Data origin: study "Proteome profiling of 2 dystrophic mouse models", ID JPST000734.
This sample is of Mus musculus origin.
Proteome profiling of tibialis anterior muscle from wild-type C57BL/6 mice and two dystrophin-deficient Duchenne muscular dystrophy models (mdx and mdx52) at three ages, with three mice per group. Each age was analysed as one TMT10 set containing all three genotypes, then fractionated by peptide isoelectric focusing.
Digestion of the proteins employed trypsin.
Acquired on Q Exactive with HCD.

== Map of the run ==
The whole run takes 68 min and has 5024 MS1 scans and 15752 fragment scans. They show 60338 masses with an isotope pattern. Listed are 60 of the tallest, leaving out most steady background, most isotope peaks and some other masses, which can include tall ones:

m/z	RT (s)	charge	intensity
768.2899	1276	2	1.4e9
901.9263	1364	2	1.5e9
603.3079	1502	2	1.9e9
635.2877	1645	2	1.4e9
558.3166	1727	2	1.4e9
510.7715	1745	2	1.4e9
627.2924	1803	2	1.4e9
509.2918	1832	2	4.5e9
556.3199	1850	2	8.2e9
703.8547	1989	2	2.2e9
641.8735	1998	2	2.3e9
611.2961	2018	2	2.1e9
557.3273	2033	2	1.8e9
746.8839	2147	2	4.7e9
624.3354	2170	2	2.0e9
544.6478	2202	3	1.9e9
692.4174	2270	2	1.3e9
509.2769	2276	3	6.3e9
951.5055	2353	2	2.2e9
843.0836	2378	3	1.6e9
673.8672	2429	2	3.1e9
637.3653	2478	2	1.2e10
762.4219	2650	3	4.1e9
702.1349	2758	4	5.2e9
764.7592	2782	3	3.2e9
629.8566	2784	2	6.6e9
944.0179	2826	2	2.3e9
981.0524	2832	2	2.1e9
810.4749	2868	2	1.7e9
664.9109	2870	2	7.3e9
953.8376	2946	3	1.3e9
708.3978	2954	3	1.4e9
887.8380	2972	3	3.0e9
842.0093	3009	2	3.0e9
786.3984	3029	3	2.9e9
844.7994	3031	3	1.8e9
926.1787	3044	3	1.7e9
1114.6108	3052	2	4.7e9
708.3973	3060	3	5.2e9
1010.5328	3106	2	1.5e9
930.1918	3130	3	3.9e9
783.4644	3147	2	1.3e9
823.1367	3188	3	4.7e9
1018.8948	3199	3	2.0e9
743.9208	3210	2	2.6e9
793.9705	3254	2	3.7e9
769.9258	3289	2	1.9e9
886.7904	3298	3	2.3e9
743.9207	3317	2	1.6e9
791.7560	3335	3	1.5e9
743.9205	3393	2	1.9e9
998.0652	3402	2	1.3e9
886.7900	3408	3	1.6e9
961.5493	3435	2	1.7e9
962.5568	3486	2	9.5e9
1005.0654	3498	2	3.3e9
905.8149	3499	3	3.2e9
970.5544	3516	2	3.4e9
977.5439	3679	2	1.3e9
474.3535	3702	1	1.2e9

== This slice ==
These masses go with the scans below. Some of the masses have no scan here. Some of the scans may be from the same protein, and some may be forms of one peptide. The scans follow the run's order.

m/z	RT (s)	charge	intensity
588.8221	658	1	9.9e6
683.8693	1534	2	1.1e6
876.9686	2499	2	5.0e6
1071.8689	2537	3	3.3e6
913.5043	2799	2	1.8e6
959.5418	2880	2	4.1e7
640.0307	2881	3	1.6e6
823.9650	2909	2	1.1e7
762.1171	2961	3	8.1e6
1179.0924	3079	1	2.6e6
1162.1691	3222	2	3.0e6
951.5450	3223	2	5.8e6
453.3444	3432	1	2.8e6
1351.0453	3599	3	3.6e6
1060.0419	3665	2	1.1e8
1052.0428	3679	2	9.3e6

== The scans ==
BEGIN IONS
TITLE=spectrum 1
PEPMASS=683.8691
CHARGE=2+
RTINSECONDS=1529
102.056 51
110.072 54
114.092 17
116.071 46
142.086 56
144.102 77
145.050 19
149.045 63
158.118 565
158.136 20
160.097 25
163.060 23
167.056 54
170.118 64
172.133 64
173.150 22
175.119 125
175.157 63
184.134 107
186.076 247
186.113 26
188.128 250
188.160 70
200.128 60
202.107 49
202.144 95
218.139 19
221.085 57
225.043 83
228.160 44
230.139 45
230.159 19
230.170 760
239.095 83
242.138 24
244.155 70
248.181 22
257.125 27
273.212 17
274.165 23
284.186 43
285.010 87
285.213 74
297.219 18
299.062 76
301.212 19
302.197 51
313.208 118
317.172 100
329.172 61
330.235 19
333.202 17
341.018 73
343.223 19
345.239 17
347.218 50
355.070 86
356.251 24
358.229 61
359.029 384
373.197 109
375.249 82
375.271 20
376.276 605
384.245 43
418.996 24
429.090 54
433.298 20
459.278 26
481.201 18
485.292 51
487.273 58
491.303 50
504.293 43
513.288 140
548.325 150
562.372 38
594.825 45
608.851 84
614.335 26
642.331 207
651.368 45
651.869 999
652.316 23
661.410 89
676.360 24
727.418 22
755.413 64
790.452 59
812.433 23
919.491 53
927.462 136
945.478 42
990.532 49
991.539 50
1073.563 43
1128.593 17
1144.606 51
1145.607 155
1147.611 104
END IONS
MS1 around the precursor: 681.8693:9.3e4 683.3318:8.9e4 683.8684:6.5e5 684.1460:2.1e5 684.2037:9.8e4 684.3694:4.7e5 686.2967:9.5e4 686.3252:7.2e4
Annotation:
y1 +K[TMT6plex]: 376.276
y2 +D: 491.303
y3 +G: 548.325
y4 +I: 661.410
y5 +E: 790.452
y6 +E: 919.491
y7 +A: 990.532
b2-CH4SO: 384.245
b3-CH4SO: 513.288
b4-CH4SO: 642.331
b5-CH4SO: 755.413
b6-CH4SO: 812.433
b7-CH4SO: 927.462
parent-CH4SO²⁺: 651.869
immonium E: 102.056
cleaved tag: 230.170
y7+i: 991.539
Sequence: [TMT6plex]-M[Oxidation]AEEIGDK[TMT6plex]
ID confidence: 90%
Not ruled out: none close
From: Transcriptional regulator ATRX (Atrx, Q61687)

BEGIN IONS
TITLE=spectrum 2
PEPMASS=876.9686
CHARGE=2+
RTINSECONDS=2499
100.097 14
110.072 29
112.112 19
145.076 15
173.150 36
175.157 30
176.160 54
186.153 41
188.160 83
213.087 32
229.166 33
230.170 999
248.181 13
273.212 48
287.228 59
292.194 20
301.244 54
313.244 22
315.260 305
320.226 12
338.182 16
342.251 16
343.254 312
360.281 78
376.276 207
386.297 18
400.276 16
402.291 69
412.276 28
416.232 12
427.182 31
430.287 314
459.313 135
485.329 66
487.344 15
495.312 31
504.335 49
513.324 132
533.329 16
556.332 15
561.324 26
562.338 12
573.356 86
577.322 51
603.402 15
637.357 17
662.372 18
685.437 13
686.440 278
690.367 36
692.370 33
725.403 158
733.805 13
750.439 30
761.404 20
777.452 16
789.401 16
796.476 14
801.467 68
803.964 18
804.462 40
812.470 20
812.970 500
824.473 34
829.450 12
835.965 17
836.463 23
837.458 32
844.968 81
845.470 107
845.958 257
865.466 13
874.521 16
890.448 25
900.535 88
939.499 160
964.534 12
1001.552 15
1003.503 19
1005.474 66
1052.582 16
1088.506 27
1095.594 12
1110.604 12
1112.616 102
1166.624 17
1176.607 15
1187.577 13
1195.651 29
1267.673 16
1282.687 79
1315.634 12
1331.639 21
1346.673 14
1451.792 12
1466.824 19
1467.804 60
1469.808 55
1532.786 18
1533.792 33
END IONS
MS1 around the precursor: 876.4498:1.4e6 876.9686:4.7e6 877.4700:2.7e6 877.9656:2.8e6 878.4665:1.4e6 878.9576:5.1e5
Annotation:
y1 +K[TMT6plex]: 376.276
y3 +NM[Oxidation]: 637.357
y4 +L: 750.439
y5 +D: 865.466
y6 +V: 964.534
y8 +PD: 1176.607
b1 +[TMT6plex]-I: 343.254
b2 +S: 430.287
b3 +M[Oxidation]: 577.322
b5 +PD: 789.401
b7 +VD: 1003.503
y2-CH4SO: 459.313
y3-CH4SO: 573.356
y4-CH4SO: 686.440
y5-CH4SO: 801.467
y6-CH4SO: 900.535
y8-CH4SO: 1112.616
b2-H2O: 412.276
b3-CH4SO: 513.324
b5-CH4SO: 725.403
b6-CH4SO: 824.473
b7-CH4SO: 939.499
b8-CH4SO: 1052.582
b9-CH4SO: 1166.624
a1: 315.260
a2: 402.291
a5: 761.404
parent-CH4SO²⁺: 844.968
internal PDVD: 427.182
cleaved tag: 230.170
parent-CH4SO²⁺+i: 845.470
Sequence: [TMT6plex]-ISM[Oxidation]PDVDLNM[Oxidation]K[TMT6plex]
ID confidence: 99%
Not ruled out: none close
From: AHNAK nucleoprotein (Ahnak, E9Q616)

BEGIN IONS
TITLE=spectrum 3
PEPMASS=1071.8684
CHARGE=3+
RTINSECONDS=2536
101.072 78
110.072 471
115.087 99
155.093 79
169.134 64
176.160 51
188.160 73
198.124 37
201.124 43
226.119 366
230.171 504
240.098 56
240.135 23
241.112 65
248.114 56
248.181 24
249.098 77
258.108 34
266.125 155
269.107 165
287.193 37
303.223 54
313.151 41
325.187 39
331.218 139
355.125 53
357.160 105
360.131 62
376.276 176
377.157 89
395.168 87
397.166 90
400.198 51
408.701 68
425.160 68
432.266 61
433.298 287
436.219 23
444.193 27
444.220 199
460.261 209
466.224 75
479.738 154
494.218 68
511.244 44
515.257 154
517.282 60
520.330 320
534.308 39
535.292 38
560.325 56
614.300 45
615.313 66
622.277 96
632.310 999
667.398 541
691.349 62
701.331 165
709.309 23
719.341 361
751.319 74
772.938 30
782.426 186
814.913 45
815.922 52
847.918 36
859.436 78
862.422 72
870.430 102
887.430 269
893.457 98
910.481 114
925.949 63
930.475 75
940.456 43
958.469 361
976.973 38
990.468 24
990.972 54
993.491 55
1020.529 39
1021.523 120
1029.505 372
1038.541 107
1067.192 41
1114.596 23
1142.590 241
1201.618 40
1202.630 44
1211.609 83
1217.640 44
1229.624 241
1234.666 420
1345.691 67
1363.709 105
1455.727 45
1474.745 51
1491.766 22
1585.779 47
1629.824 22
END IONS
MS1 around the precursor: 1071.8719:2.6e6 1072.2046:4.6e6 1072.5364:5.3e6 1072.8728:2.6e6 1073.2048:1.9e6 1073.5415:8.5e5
Annotation:
y1 +K[TMT6plex]: 376.276
y2 +G: 433.298
y3 +S: 520.330
y4 +F: 667.398
y5 +D: 782.426
y6 +Q: 910.481
y7 +Q: 1038.541
y9 +PV: 1234.666
y10 +E: 1363.709
y11 +Q: 1491.766
y12²⁺ +H: 814.913
b1 +[TMT6plex]-T: 331.218
b2 +E: 460.261
b3 +G: 517.282
b4 +D: 632.310
b5 +S: 719.341
b7 +PA: 887.430
b8 +A: 958.469
b9 +A: 1029.505
b10 +L: 1142.590
b11 +S: 1229.624
b14 +PQM: 1585.779
b16²⁺ +HQ: 925.949
b17²⁺ +E: 990.468
y6-NH3: 893.457
y7-H2O: 1020.529
y7-NH3: 1021.523
y9-NH3: 1217.640
y10-H2O: 1345.691
y11-NH3: 1474.745
b4-H2O: 614.300
b5-H2O: 701.331
b8-H2O: 940.456
b11-H2O: 1211.609
a1: 303.223
a2: 432.266
a5: 691.349
a7: 859.436
a8: 930.475
a10: 1114.596
internal PQ-CO: 198.124
internal LS: 201.124
internal PQ: 226.119
internal QE-H2O: 240.098
internal PAA: 240.135
internal MH-CO: 241.112
internal QE: 258.108
internal HQ: 266.125
internal MH: 269.107
internal SPQ: 313.151
internal PVQ: 325.187
internal PQM: 357.160
internal HQE-H2O: 377.157
internal HQE: 395.168
internal QMH: 397.166
internal SPQM: 444.193
internal PQMH: 494.218
internal PQMHQ: 622.277
internal PQMHQE: 751.319
immonium Q: 101.072
immonium H: 110.072
cleaved tag: 230.171
b17²⁺+i: 990.972
Sequence: [TMT6plex]-TEGDSPAAALSPQMHQEPVQQDFSGK[TMT6plex]
ID confidence: 99%
Not ruled out: none close
From: Ankyrin-2 (Ank2, Q8C8R3)

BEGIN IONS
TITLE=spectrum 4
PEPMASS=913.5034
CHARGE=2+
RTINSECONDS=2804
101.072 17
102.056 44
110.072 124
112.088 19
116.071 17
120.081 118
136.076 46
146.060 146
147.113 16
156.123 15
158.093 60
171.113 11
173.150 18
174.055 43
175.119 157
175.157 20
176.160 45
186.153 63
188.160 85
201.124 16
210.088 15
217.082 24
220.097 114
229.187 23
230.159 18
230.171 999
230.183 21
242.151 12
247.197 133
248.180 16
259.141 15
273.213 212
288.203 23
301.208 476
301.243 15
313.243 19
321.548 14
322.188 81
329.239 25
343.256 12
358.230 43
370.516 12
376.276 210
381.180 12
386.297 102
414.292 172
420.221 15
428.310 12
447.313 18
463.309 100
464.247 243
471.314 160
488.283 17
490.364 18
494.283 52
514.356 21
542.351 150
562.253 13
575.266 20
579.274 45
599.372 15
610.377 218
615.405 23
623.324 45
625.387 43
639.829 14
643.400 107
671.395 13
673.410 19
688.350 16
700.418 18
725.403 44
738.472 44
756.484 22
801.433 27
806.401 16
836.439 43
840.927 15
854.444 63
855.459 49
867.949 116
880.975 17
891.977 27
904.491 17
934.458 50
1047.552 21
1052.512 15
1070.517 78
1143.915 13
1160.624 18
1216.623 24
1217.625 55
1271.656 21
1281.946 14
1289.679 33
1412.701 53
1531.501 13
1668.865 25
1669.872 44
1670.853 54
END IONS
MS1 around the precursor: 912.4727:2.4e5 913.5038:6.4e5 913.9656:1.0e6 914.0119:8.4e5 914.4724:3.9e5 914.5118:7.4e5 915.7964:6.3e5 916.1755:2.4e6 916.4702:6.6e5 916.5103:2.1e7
Annotation:
y1 +K[TMT6plex]: 376.276
y2 +S: 463.309
y3 +F: 610.377
y4 +D: 725.403
y5 +E: 854.444
y7 +SE: 1070.517
y11: 1412.701
b1 +[TMT6plex]-A: 301.208
b2 +I: 414.292
b3 +G: 471.314
b4 +A: 542.351
b5 +T: 643.400
b6 +I: 756.484
b10: 1216.623
y5-H2O: 836.439
y7-H2O: 1052.512
b5-H2O: 625.387
b6-H2O: 738.472
a1: 273.213
a2: 386.297
a4: 514.356
a5: 615.405
parent-H2O²⁺: 904.491
internal IGA: 242.151
immonium E: 102.056
immonium F: 120.081
cleaved tag: 230.171
Sequence: [TMT6plex]-AIGATISEEDFSK[TMT6plex]
ID confidence: 99%
Not ruled out: none close
From: Integrin beta-6 (Itgb6, Q9Z0T9)

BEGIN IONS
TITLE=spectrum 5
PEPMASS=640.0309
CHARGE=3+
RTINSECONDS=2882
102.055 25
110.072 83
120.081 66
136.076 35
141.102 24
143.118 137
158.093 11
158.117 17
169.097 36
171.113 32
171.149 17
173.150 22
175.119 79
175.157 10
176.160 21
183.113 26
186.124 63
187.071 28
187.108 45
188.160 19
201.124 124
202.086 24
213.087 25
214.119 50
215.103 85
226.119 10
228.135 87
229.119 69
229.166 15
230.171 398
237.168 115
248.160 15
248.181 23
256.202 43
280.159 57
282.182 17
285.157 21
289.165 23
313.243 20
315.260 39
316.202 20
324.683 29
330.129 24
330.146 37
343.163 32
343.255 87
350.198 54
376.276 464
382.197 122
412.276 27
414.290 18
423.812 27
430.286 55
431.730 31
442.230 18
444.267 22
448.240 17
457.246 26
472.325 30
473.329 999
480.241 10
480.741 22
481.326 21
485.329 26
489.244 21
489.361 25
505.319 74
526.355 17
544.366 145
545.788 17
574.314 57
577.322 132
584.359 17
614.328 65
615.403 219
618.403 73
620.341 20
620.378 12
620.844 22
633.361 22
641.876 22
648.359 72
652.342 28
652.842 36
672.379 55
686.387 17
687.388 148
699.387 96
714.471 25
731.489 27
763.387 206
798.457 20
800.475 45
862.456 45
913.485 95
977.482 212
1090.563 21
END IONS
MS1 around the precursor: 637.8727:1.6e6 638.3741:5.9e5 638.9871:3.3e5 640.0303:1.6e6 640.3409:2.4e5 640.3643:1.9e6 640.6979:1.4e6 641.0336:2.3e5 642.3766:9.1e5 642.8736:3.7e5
Annotation:
y1 +K[TMT6plex]: 376.276
y2 +P: 473.329
y2²⁺: 237.168
y3 +A: 544.366
y4 +A: 615.403
y5 +V: 714.471
b1 +[TMT6plex]-I: 343.255
b2 +S: 430.286
b3 +M[Oxidation]: 577.322
b4 +A: 648.359
b5 +D: 763.387
b6 +V: 862.456
b7 +D: 977.482
b8 +L: 1090.563
y3-H2O: 526.355
b2-H2O: 412.276
b4-CH4SO: 584.359
b5-CH4SO: 699.387
b6-CH4SO: 798.457
b7-CH4SO: 913.485
a1: 315.260
internal AP-CO: 141.102
internal VA-CO: 143.118
internal AP: 169.097
internal VA: 171.113
internal NV-CO: 186.124
internal AD: 187.071
internal DV-CO: 187.108
internal DL-CO: 201.124
internal NV: 214.119
internal DV: 215.103
internal LN: 228.135
internal DL: 229.119
internal NVA: 285.157
internal DVD: 330.129
internal DLN: 343.163
internal VDLN: 442.230
cleaved tag: 230.171
Sequence: [TMT6plex]-ISM[Oxidation]ADVDLNVAAPK[TMT6plex]
ID confidence: 99%
Not ruled out: none close
From: AHNAK nucleoprotein (Ahnak, E9Q616)

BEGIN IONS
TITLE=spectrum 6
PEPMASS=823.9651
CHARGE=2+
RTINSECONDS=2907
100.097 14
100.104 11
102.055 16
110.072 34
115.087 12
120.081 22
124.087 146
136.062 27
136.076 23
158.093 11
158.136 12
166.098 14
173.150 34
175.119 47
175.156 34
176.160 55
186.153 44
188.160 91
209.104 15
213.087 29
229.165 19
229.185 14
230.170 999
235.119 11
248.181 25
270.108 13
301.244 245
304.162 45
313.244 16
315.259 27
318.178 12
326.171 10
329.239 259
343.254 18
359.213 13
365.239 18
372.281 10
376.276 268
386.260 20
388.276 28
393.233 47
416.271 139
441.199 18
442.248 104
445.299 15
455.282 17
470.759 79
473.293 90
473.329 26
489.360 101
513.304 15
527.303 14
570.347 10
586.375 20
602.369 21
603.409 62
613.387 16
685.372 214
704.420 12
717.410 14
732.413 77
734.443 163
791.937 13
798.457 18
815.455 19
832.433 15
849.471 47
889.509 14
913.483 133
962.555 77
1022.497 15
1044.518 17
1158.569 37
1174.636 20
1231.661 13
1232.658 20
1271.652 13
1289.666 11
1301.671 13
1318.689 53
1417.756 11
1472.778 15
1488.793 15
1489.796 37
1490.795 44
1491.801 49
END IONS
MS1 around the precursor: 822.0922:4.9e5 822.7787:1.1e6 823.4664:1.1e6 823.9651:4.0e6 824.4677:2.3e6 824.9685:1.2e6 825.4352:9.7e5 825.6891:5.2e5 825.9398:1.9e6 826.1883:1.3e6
Annotation:
y1 +K[TMT6plex]: 376.276
y2 +L: 489.360
y3 +N: 603.409
y4 +M: 734.443
y5 +D: 849.471
y6 +L: 962.555
y8 +PD: 1174.636
y9 +G: 1231.661
y10 +S: 1318.689
b1 +[TMT6plex]-V: 329.239
b2 +S: 416.271
b3 +G: 473.293
b4 +P: 570.347
b5 +D: 685.372
b6 +L: 798.457
b7 +D: 913.483
b8 +M: 1044.518
b9 +N: 1158.569
b10 +L: 1271.652
y3-NH3: 586.375
y10-NH3: 1301.671
b3-H2O: 455.282
a1: 301.244
a2: 388.276
a3: 445.299
parent-NH3²⁺: 815.455
internal PD: 213.087
internal GPD: 270.108
internal PDL: 326.171
internal PDLD: 441.199
cleaved tag: 230.170
y9+i: 1232.658
Sequence: [TMT6plex]-VSGPDLDMNLK[TMT6plex]
ID confidence: 99%
Not ruled out: none close
From: AHNAK nucleoprotein (Ahnak, E9Q616)

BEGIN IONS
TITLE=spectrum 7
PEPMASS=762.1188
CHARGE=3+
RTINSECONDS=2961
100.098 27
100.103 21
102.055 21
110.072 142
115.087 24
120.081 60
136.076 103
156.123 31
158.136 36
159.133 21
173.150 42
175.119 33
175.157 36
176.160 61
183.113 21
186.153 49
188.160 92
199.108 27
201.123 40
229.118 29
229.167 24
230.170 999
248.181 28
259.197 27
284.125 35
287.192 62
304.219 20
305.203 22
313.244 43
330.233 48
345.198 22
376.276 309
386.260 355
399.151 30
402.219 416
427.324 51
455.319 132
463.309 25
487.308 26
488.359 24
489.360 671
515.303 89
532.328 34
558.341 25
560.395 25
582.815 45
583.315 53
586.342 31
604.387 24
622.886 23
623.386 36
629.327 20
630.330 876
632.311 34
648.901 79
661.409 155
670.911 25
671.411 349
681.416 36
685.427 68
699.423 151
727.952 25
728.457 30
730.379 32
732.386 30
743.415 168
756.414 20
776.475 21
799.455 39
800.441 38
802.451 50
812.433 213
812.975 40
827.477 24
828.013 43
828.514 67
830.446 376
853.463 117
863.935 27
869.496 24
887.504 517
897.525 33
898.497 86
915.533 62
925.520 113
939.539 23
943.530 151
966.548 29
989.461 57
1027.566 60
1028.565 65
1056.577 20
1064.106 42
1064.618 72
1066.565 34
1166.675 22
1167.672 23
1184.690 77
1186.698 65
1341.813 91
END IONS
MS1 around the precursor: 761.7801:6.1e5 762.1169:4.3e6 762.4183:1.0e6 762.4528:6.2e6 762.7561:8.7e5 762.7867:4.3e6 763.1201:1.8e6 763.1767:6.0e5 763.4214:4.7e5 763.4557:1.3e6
Annotation:
y1 +K[TMT6plex]: 376.276
y2 +L: 489.360
y3 +D: 604.387
y4 +G: 661.409
y6 +PE: 887.504
y7²⁺ +K[TMT6plex]: 622.886
y8 +P: 1341.813
y8²⁺: 671.411
y9²⁺ +I: 727.952
y11²⁺ +IS: 828.013
b1 +[TMT6plex]-G: 287.192
b2 +D: 402.219
b3 +L: 515.303
b4 +D: 630.330
b5 +I: 743.415
b6 +S: 830.446
b7 +I: 943.530
b9²⁺ +PK[TMT6plex]: 699.423
b13²⁺: 898.497
y6-H2O: 869.496
b6-H2O: 812.433
b7-H2O: 925.520
a1: 259.197
a3: 487.308
a6: 802.451
a7: 915.533
internal IS-H2O: 183.113
internal IS: 201.123
internal DL: 229.118
internal PEG: 284.125
internal PEGD: 399.151
internal PK[TMT6plex]-CO: 427.324
internal PK[TMT6plex]: 455.319
internal PK[TMT6plex]PE: 681.416
internal PK[TMT6plex]PEGD: 853.463
immonium E: 102.055
cleaved tag: 230.170
y7²⁺+i: 623.386
y9²⁺+i: 728.457
y11²⁺+i: 828.514
Sequence: [TMT6plex]-GDLDISIPK[TMT6plex]PEGDLK[TMT6plex]
ID confidence: 99%
Not ruled out: none close
From: AHNAK nucleoprotein (Ahnak, E9Q616)

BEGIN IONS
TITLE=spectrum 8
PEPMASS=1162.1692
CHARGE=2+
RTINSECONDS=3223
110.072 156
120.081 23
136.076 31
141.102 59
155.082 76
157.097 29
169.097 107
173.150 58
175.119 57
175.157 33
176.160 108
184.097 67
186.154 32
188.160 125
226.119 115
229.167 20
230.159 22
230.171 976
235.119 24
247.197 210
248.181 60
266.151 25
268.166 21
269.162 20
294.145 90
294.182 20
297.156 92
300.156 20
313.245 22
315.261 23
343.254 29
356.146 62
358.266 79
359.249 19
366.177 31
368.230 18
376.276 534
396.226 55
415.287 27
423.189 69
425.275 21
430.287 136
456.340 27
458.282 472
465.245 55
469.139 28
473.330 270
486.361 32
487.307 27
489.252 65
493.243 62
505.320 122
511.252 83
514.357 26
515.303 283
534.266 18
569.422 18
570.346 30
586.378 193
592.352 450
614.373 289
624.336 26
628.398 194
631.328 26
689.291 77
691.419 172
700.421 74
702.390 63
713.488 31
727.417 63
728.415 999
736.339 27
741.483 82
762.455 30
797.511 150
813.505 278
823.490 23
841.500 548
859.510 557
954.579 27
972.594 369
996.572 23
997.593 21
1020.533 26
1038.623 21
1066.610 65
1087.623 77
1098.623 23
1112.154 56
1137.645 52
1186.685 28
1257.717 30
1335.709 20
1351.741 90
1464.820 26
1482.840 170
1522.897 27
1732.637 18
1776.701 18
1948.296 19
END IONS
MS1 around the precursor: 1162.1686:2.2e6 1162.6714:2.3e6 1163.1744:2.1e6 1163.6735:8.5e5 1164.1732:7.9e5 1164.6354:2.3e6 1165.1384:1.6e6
Annotation:
y1 +K[TMT6plex]: 376.276
y2 +E: 505.320
y3 +S: 592.352
y4 +V: 691.419
y5 +A: 762.455
y6 +P: 859.510
y7 +L: 972.594
y8 +D: 1087.623
y9 +V: 1186.685
y10 +A: 1257.717
y13 +PGA: 1482.840
b1 +[TMT6plex]-K[Succinyl]: 458.282
b2 +G: 515.303
b3 +V: 614.373
b4 +N: 728.415
b5 +L: 841.500
b8 +PGA: 1066.610
b9 +A: 1137.645
b11 +VD: 1351.741
b12 +L: 1464.820
y1-H2O: 358.266
y1-NH3: 359.249
y7-H2O: 954.579
b5-H2O: 823.490
a1: 430.287
a2: 487.307
a3: 586.378
a4: 700.421
a5: 813.505
internal PA-CO: 141.102
internal PG: 155.082
internal GV: 157.097
internal PA: 169.097
internal PGA: 226.119
internal LPG: 268.166
internal PGAA: 297.156
internal PGAAV: 396.226
internal PGAAVD: 511.252
cleaved tag: 230.171
Sequence: [TMT6plex]-K[Succinyl]GVNLPGAAVDLPAVSEK[TMT6plex]
ID confidence: 90%
Not ruled out: none close
From: Pyruvate kinase PKM (Pkm, P52480)

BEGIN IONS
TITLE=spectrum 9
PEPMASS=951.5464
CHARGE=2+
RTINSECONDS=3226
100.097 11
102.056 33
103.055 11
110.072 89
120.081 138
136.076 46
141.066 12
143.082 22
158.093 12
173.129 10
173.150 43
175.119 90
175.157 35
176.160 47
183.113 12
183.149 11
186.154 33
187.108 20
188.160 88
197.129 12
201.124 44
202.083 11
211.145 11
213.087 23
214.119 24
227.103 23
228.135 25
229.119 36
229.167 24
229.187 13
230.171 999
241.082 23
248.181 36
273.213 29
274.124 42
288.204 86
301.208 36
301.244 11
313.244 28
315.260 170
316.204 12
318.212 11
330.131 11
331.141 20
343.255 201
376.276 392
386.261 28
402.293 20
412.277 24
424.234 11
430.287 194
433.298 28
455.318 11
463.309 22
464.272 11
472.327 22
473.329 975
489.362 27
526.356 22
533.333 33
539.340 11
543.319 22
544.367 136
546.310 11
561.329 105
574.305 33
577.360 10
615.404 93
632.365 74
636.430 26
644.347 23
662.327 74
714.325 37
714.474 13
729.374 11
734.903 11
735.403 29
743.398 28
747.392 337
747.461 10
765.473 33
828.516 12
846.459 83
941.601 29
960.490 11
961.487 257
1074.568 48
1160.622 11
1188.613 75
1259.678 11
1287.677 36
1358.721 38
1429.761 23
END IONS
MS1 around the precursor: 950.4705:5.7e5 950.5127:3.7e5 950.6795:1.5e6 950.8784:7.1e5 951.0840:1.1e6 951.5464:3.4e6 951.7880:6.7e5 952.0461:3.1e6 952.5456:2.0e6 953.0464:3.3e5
Relative to scan 5, the neutral mass is about 15.99 Da lighter. The peaks in common include that scan's b1, b2, y1, y2, y3, y4 and y5. Moved by the same mass: scan 5's b3 to 561.329, b4 to 632.365, b5 to 747.392, b6 to 846.459, b7 to 961.487.
Annotation:
y1 +K[TMT6plex]: 376.276
y2 +P: 473.329
y3 +A: 544.367
y4 +A: 615.404
y5 +V: 714.474
y6 +N: 828.516
y7 +L: 941.601
b1 +[TMT6plex]-I: 343.255
b2 +S: 430.287
b3 +M: 561.329
b4 +A: 632.365
b5 +D: 747.392
b6 +V: 846.459
b7 +D: 961.487
b8 +L: 1074.568
b9 +N: 1188.613
b10 +V: 1287.677
b11 +A: 1358.721
b12 +A: 1429.761
y2-H2O: 455.318
y3-H2O: 526.356
b2-H2O: 412.277
b3-H2O: 543.319
a1: 315.260
a2: 402.293
a3: 533.333
a9: 1160.622
internal AA: 143.082
internal DL-CO: 201.124
internal NV: 214.119
internal LN: 228.135
internal DL: 229.119
internal DVD: 330.131
cleaved tag: 230.171
Sequence: [TMT6plex]-ISMADVDLNVAAPK[TMT6plex]
ID confidence: 99%
Not ruled out: none close
From: AHNAK nucleoprotein (Ahnak, E9Q616)

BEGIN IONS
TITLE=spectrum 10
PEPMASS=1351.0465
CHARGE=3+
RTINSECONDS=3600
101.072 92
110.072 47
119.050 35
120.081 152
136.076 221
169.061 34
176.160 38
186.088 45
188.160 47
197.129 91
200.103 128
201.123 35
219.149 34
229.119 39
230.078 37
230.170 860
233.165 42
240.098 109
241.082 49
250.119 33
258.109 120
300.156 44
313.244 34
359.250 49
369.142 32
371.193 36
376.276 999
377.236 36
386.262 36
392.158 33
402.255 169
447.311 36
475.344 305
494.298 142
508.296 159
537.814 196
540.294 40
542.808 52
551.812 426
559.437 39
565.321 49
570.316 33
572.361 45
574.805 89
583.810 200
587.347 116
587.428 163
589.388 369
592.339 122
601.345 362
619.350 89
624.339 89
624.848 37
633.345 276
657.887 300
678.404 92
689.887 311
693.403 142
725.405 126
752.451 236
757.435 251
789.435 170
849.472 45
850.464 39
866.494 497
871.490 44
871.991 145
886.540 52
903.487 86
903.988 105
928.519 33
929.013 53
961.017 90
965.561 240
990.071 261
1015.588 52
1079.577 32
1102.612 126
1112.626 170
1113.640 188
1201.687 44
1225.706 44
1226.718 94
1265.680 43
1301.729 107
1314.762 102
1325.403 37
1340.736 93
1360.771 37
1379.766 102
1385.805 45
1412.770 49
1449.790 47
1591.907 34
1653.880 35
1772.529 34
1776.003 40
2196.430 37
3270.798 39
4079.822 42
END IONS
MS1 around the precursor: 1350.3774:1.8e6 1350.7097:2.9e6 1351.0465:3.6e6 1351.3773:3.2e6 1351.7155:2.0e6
Annotation:
y1 +K[TMT6plex]: 376.276
y2 +V: 475.344
y3 +N: 589.388
y4 +Y: 752.451
y5 +N: 866.494
y6 +V: 965.561
y7 +F: 1112.626
y8 +L: 1225.706
y9 +D: 1340.736
b1 +[TMT6plex]-K[TMT6plex]: 587.428
b3²⁺ +SE: 402.255
b5 +M[Oxidation]E: 1079.577
b5²⁺: 540.294
b6²⁺ +S: 583.810
b7 +V: 1265.680
b7²⁺: 633.345
b8²⁺ +L: 689.887
b9 +A: 1449.790
b9²⁺: 725.405
b10²⁺ +Q: 789.435
b12²⁺ +LD: 903.487
y1-NH3: 359.250
y3-NH3: 572.361
y5-NH3: 849.472
b4-CH4SO: 886.540
b5-CH4SO: 1015.588
b6-CH4SO: 1102.612
b6-H2O²⁺: 574.805
b7-CH4SO: 1201.687
b7-H2O²⁺: 624.339
b8-CH4SO: 1314.762
b9-CH4SO: 1385.805
a1: 559.437
internal GQ: 186.088
internal AQ: 200.103
internal LD-CO: 201.123
internal LD: 229.119
internal DN: 230.078
internal QE-H2O: 240.098
internal QE: 258.109
internal LAD: 300.156
internal QEL: 371.193
internal NYN: 392.158
immonium Q: 101.072
immonium F: 120.081
immonium Y: 136.076
cleaved tag: 230.170
b12²⁺+i: 903.988
y8+i: 1226.718
Sequence: [TMT6plex]-K[TMT6plex]SEM[Oxidation]ESVLAQLDNYGQQELADLFVNYNVK[TMT6plex] selected as M+2
ID confidence: 75%
Not ruled out: [TMT6plex]-K[TMT6plex]SEM[Oxidation]ESVLAQLDN[Deamidated]YGQQELADLFVNYNVK[TMT6plex] selected as M+1 (confidence 20%)
Deamidation and a 13C precursor both add about 1 Da.
From: Glycine--tRNA ligase (Gars1, Q9CZD3)

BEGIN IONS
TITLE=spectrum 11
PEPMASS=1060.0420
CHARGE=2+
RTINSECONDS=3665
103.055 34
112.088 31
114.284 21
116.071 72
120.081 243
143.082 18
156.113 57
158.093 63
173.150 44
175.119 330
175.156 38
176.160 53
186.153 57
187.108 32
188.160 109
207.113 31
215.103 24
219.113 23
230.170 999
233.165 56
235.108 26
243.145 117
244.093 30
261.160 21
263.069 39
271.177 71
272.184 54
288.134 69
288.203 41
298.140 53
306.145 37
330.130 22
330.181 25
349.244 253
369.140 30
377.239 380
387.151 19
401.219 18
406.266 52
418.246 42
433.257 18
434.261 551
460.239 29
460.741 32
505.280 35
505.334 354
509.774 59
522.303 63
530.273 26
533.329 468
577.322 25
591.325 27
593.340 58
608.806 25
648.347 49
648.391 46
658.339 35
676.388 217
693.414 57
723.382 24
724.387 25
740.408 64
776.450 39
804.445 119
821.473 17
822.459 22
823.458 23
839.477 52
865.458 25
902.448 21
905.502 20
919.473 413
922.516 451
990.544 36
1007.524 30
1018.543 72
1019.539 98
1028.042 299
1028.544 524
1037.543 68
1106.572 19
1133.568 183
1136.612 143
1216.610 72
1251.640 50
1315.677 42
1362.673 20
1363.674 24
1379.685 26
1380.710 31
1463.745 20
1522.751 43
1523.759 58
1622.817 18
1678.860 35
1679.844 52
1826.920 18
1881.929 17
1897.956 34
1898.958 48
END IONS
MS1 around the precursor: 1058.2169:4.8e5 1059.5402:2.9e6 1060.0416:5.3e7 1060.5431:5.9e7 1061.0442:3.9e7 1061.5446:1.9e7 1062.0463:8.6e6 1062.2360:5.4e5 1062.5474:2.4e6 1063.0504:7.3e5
Annotation:
y1 +R: 175.119
y2 +I: 288.203
y4 +SF: 522.303
y5 +A: 593.340
y6 +F: 740.408
y7 +V: 839.477
b1 +[TMT6plex]-F: 377.239
b2 +G: 434.261
b3 +V: 533.329
b4 +E[Methyl]: 676.388
b5 +Q: 804.445
b6 +D: 919.473
b7 +V: 1018.543
b8 +D: 1133.568
y1-NH3: 158.093
y2-NH3: 271.177
y3-NH3: 418.246
y4-NH3: 505.280
y6-NH3: 723.382
y7-H2O: 821.473
y7-NH3: 822.459
y8-CH4SO: 922.516
y9-CH4SO: 1037.543
y10-CH4SO: 1136.612
y11-CH4SO: 1251.640
y13-CH4SO: 1522.751
b6-NH3: 902.448
b9-CH4SO: 1216.610
b10-CH4SO: 1315.677
a1: 349.244
a2: 406.266
a3: 505.334
a4: 648.391
a5: 776.450
a7: 990.544
parent-CH4SO²⁺: 1028.042
internal DV-CO: 187.108
internal SF-CO: 207.113
internal DV: 215.103
internal FA: 219.113
internal FI-CO: 233.165
internal SF: 235.108
internal QD: 244.093
internal FI: 261.160
internal DM[Oxidation]: 263.069
internal FAS-H2O: 288.134
internal FAS: 306.145
internal DVD: 330.130
internal E[Methyl]QD-H2O: 369.140
internal E[Methyl]QD: 387.151
immonium R-NH3: 112.088
immonium F: 120.081
cleaved tag: 230.170
y7-NH3+i: 823.458
parent-CH4SO²⁺+i: 1028.544
y13-CH4SO+i: 1523.759
Sequence: [TMT6plex]-FGVE[Methyl]QDVDM[Oxidation]VFASFIR
ID confidence: 90%
Not ruled out: none close
From: Pyruvate kinase PKM (Pkm, P52480)

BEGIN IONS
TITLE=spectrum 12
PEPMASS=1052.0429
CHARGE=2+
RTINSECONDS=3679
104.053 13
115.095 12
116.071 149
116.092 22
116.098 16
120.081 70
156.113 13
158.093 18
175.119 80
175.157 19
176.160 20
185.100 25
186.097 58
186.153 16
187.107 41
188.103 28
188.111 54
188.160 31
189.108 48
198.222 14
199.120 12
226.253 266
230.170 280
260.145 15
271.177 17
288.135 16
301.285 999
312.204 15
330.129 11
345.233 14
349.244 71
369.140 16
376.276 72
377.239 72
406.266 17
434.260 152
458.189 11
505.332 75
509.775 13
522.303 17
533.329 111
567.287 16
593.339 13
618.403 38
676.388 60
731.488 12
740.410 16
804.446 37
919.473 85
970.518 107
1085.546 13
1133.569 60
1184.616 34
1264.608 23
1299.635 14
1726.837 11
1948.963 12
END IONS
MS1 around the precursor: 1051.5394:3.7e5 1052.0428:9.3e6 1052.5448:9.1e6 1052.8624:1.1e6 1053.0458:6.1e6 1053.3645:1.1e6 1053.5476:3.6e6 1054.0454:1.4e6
Compared with scan 11, this peptide measures about 16.00 Da lighter. The peaks in common include scan 11's b4, b5, b6, b8, y1, y4, y5 and y6.
Annotation:
y1 +R: 175.119
y4 +SFI: 522.303
y5 +A: 593.339
y6 +F: 740.410
y8 +MV: 970.518
y9 +D: 1085.546
y10 +V: 1184.616
y11 +D: 1299.635
y15: 1726.837
b1 +[TMT6plex]-F: 377.239
b2 +G: 434.260
b3 +V: 533.329
b4 +E[Methyl]: 676.388
b5 +Q: 804.446
b6 +D: 919.473
b8 +VD: 1133.569
b9 +M: 1264.608
y1-NH3: 158.093
y2-NH3: 271.177
a1: 349.244
a2: 406.266
a3: 505.332
internal DVD: 330.129
internal QDVD: 458.189
immonium M: 104.053
immonium F: 120.081
cleaved tag: 230.170
Sequence: [TMT6plex]-FGVE[Methyl]QDVDMVFASFIR
ID confidence: 90%
Not ruled out: none close
From: Pyruvate kinase PKM (Pkm, P52480)

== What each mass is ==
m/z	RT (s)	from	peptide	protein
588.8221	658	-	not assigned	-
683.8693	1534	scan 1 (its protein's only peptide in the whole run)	[TMT6plex]-M[Oxidation]AEEIGDK[TMT6plex]	Atrx (rests on one peptide)
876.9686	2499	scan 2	[TMT6plex]-ISM[Oxidation]PDVDLNM[Oxidation]K[TMT6plex]	Ahnak
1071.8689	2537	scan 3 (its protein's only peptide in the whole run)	[TMT6plex]-TEGDSPAAALSPQMHQEPVQQDFSGK[TMT6plex]	Ank2 (rests on one peptide)
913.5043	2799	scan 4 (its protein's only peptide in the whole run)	[TMT6plex]-AIGATISEEDFSK[TMT6plex]	Itgb6 (rests on one peptide)
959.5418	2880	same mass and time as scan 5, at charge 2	[TMT6plex]-ISM[Oxidation]ADVDLNVAAPK[TMT6plex]	Ahnak
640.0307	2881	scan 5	[TMT6plex]-ISM[Oxidation]ADVDLNVAAPK[TMT6plex]	Ahnak
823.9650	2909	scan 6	[TMT6plex]-VSGPDLDMNLK[TMT6plex]	Ahnak
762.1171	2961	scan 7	[TMT6plex]-GDLDISIPK[TMT6plex]PEGDLK[TMT6plex]	Ahnak
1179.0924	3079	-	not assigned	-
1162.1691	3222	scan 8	[TMT6plex]-K[Succinyl]GVNLPGAAVDLPAVSEK[TMT6plex]	Pkm
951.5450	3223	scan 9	[TMT6plex]-ISMADVDLNVAAPK[TMT6plex]	Ahnak
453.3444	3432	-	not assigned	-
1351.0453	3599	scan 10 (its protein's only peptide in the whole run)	[TMT6plex]-K[TMT6plex]SEM[Oxidation]ESVLAQLDNYGQQELADLFVNYNVK[TMT6plex] selected as M+2 (uncertain)	Gars1 (rests on one peptide)
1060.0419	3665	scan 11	[TMT6plex]-FGVE[Methyl]QDVDM[Oxidation]VFASFIR	Pkm
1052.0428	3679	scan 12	[TMT6plex]-FGVE[Methyl]QDVDMVFASFIR	Pkm

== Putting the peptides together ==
- Scans 2, 5, 6, 7 and 9: 4 peptides of AHNAK nucleoprotein (Ahnak, E9Q616). These scans cover residues 575-588, 1194-1204, 4313-4327 and 5077-5087 of its 5656 residues.
- Scans 8, 11 and 12: 2 peptides of Pyruvate kinase PKM (Pkm, P52480). These scans cover residues 207-224 and 231-246 of its 531 residues.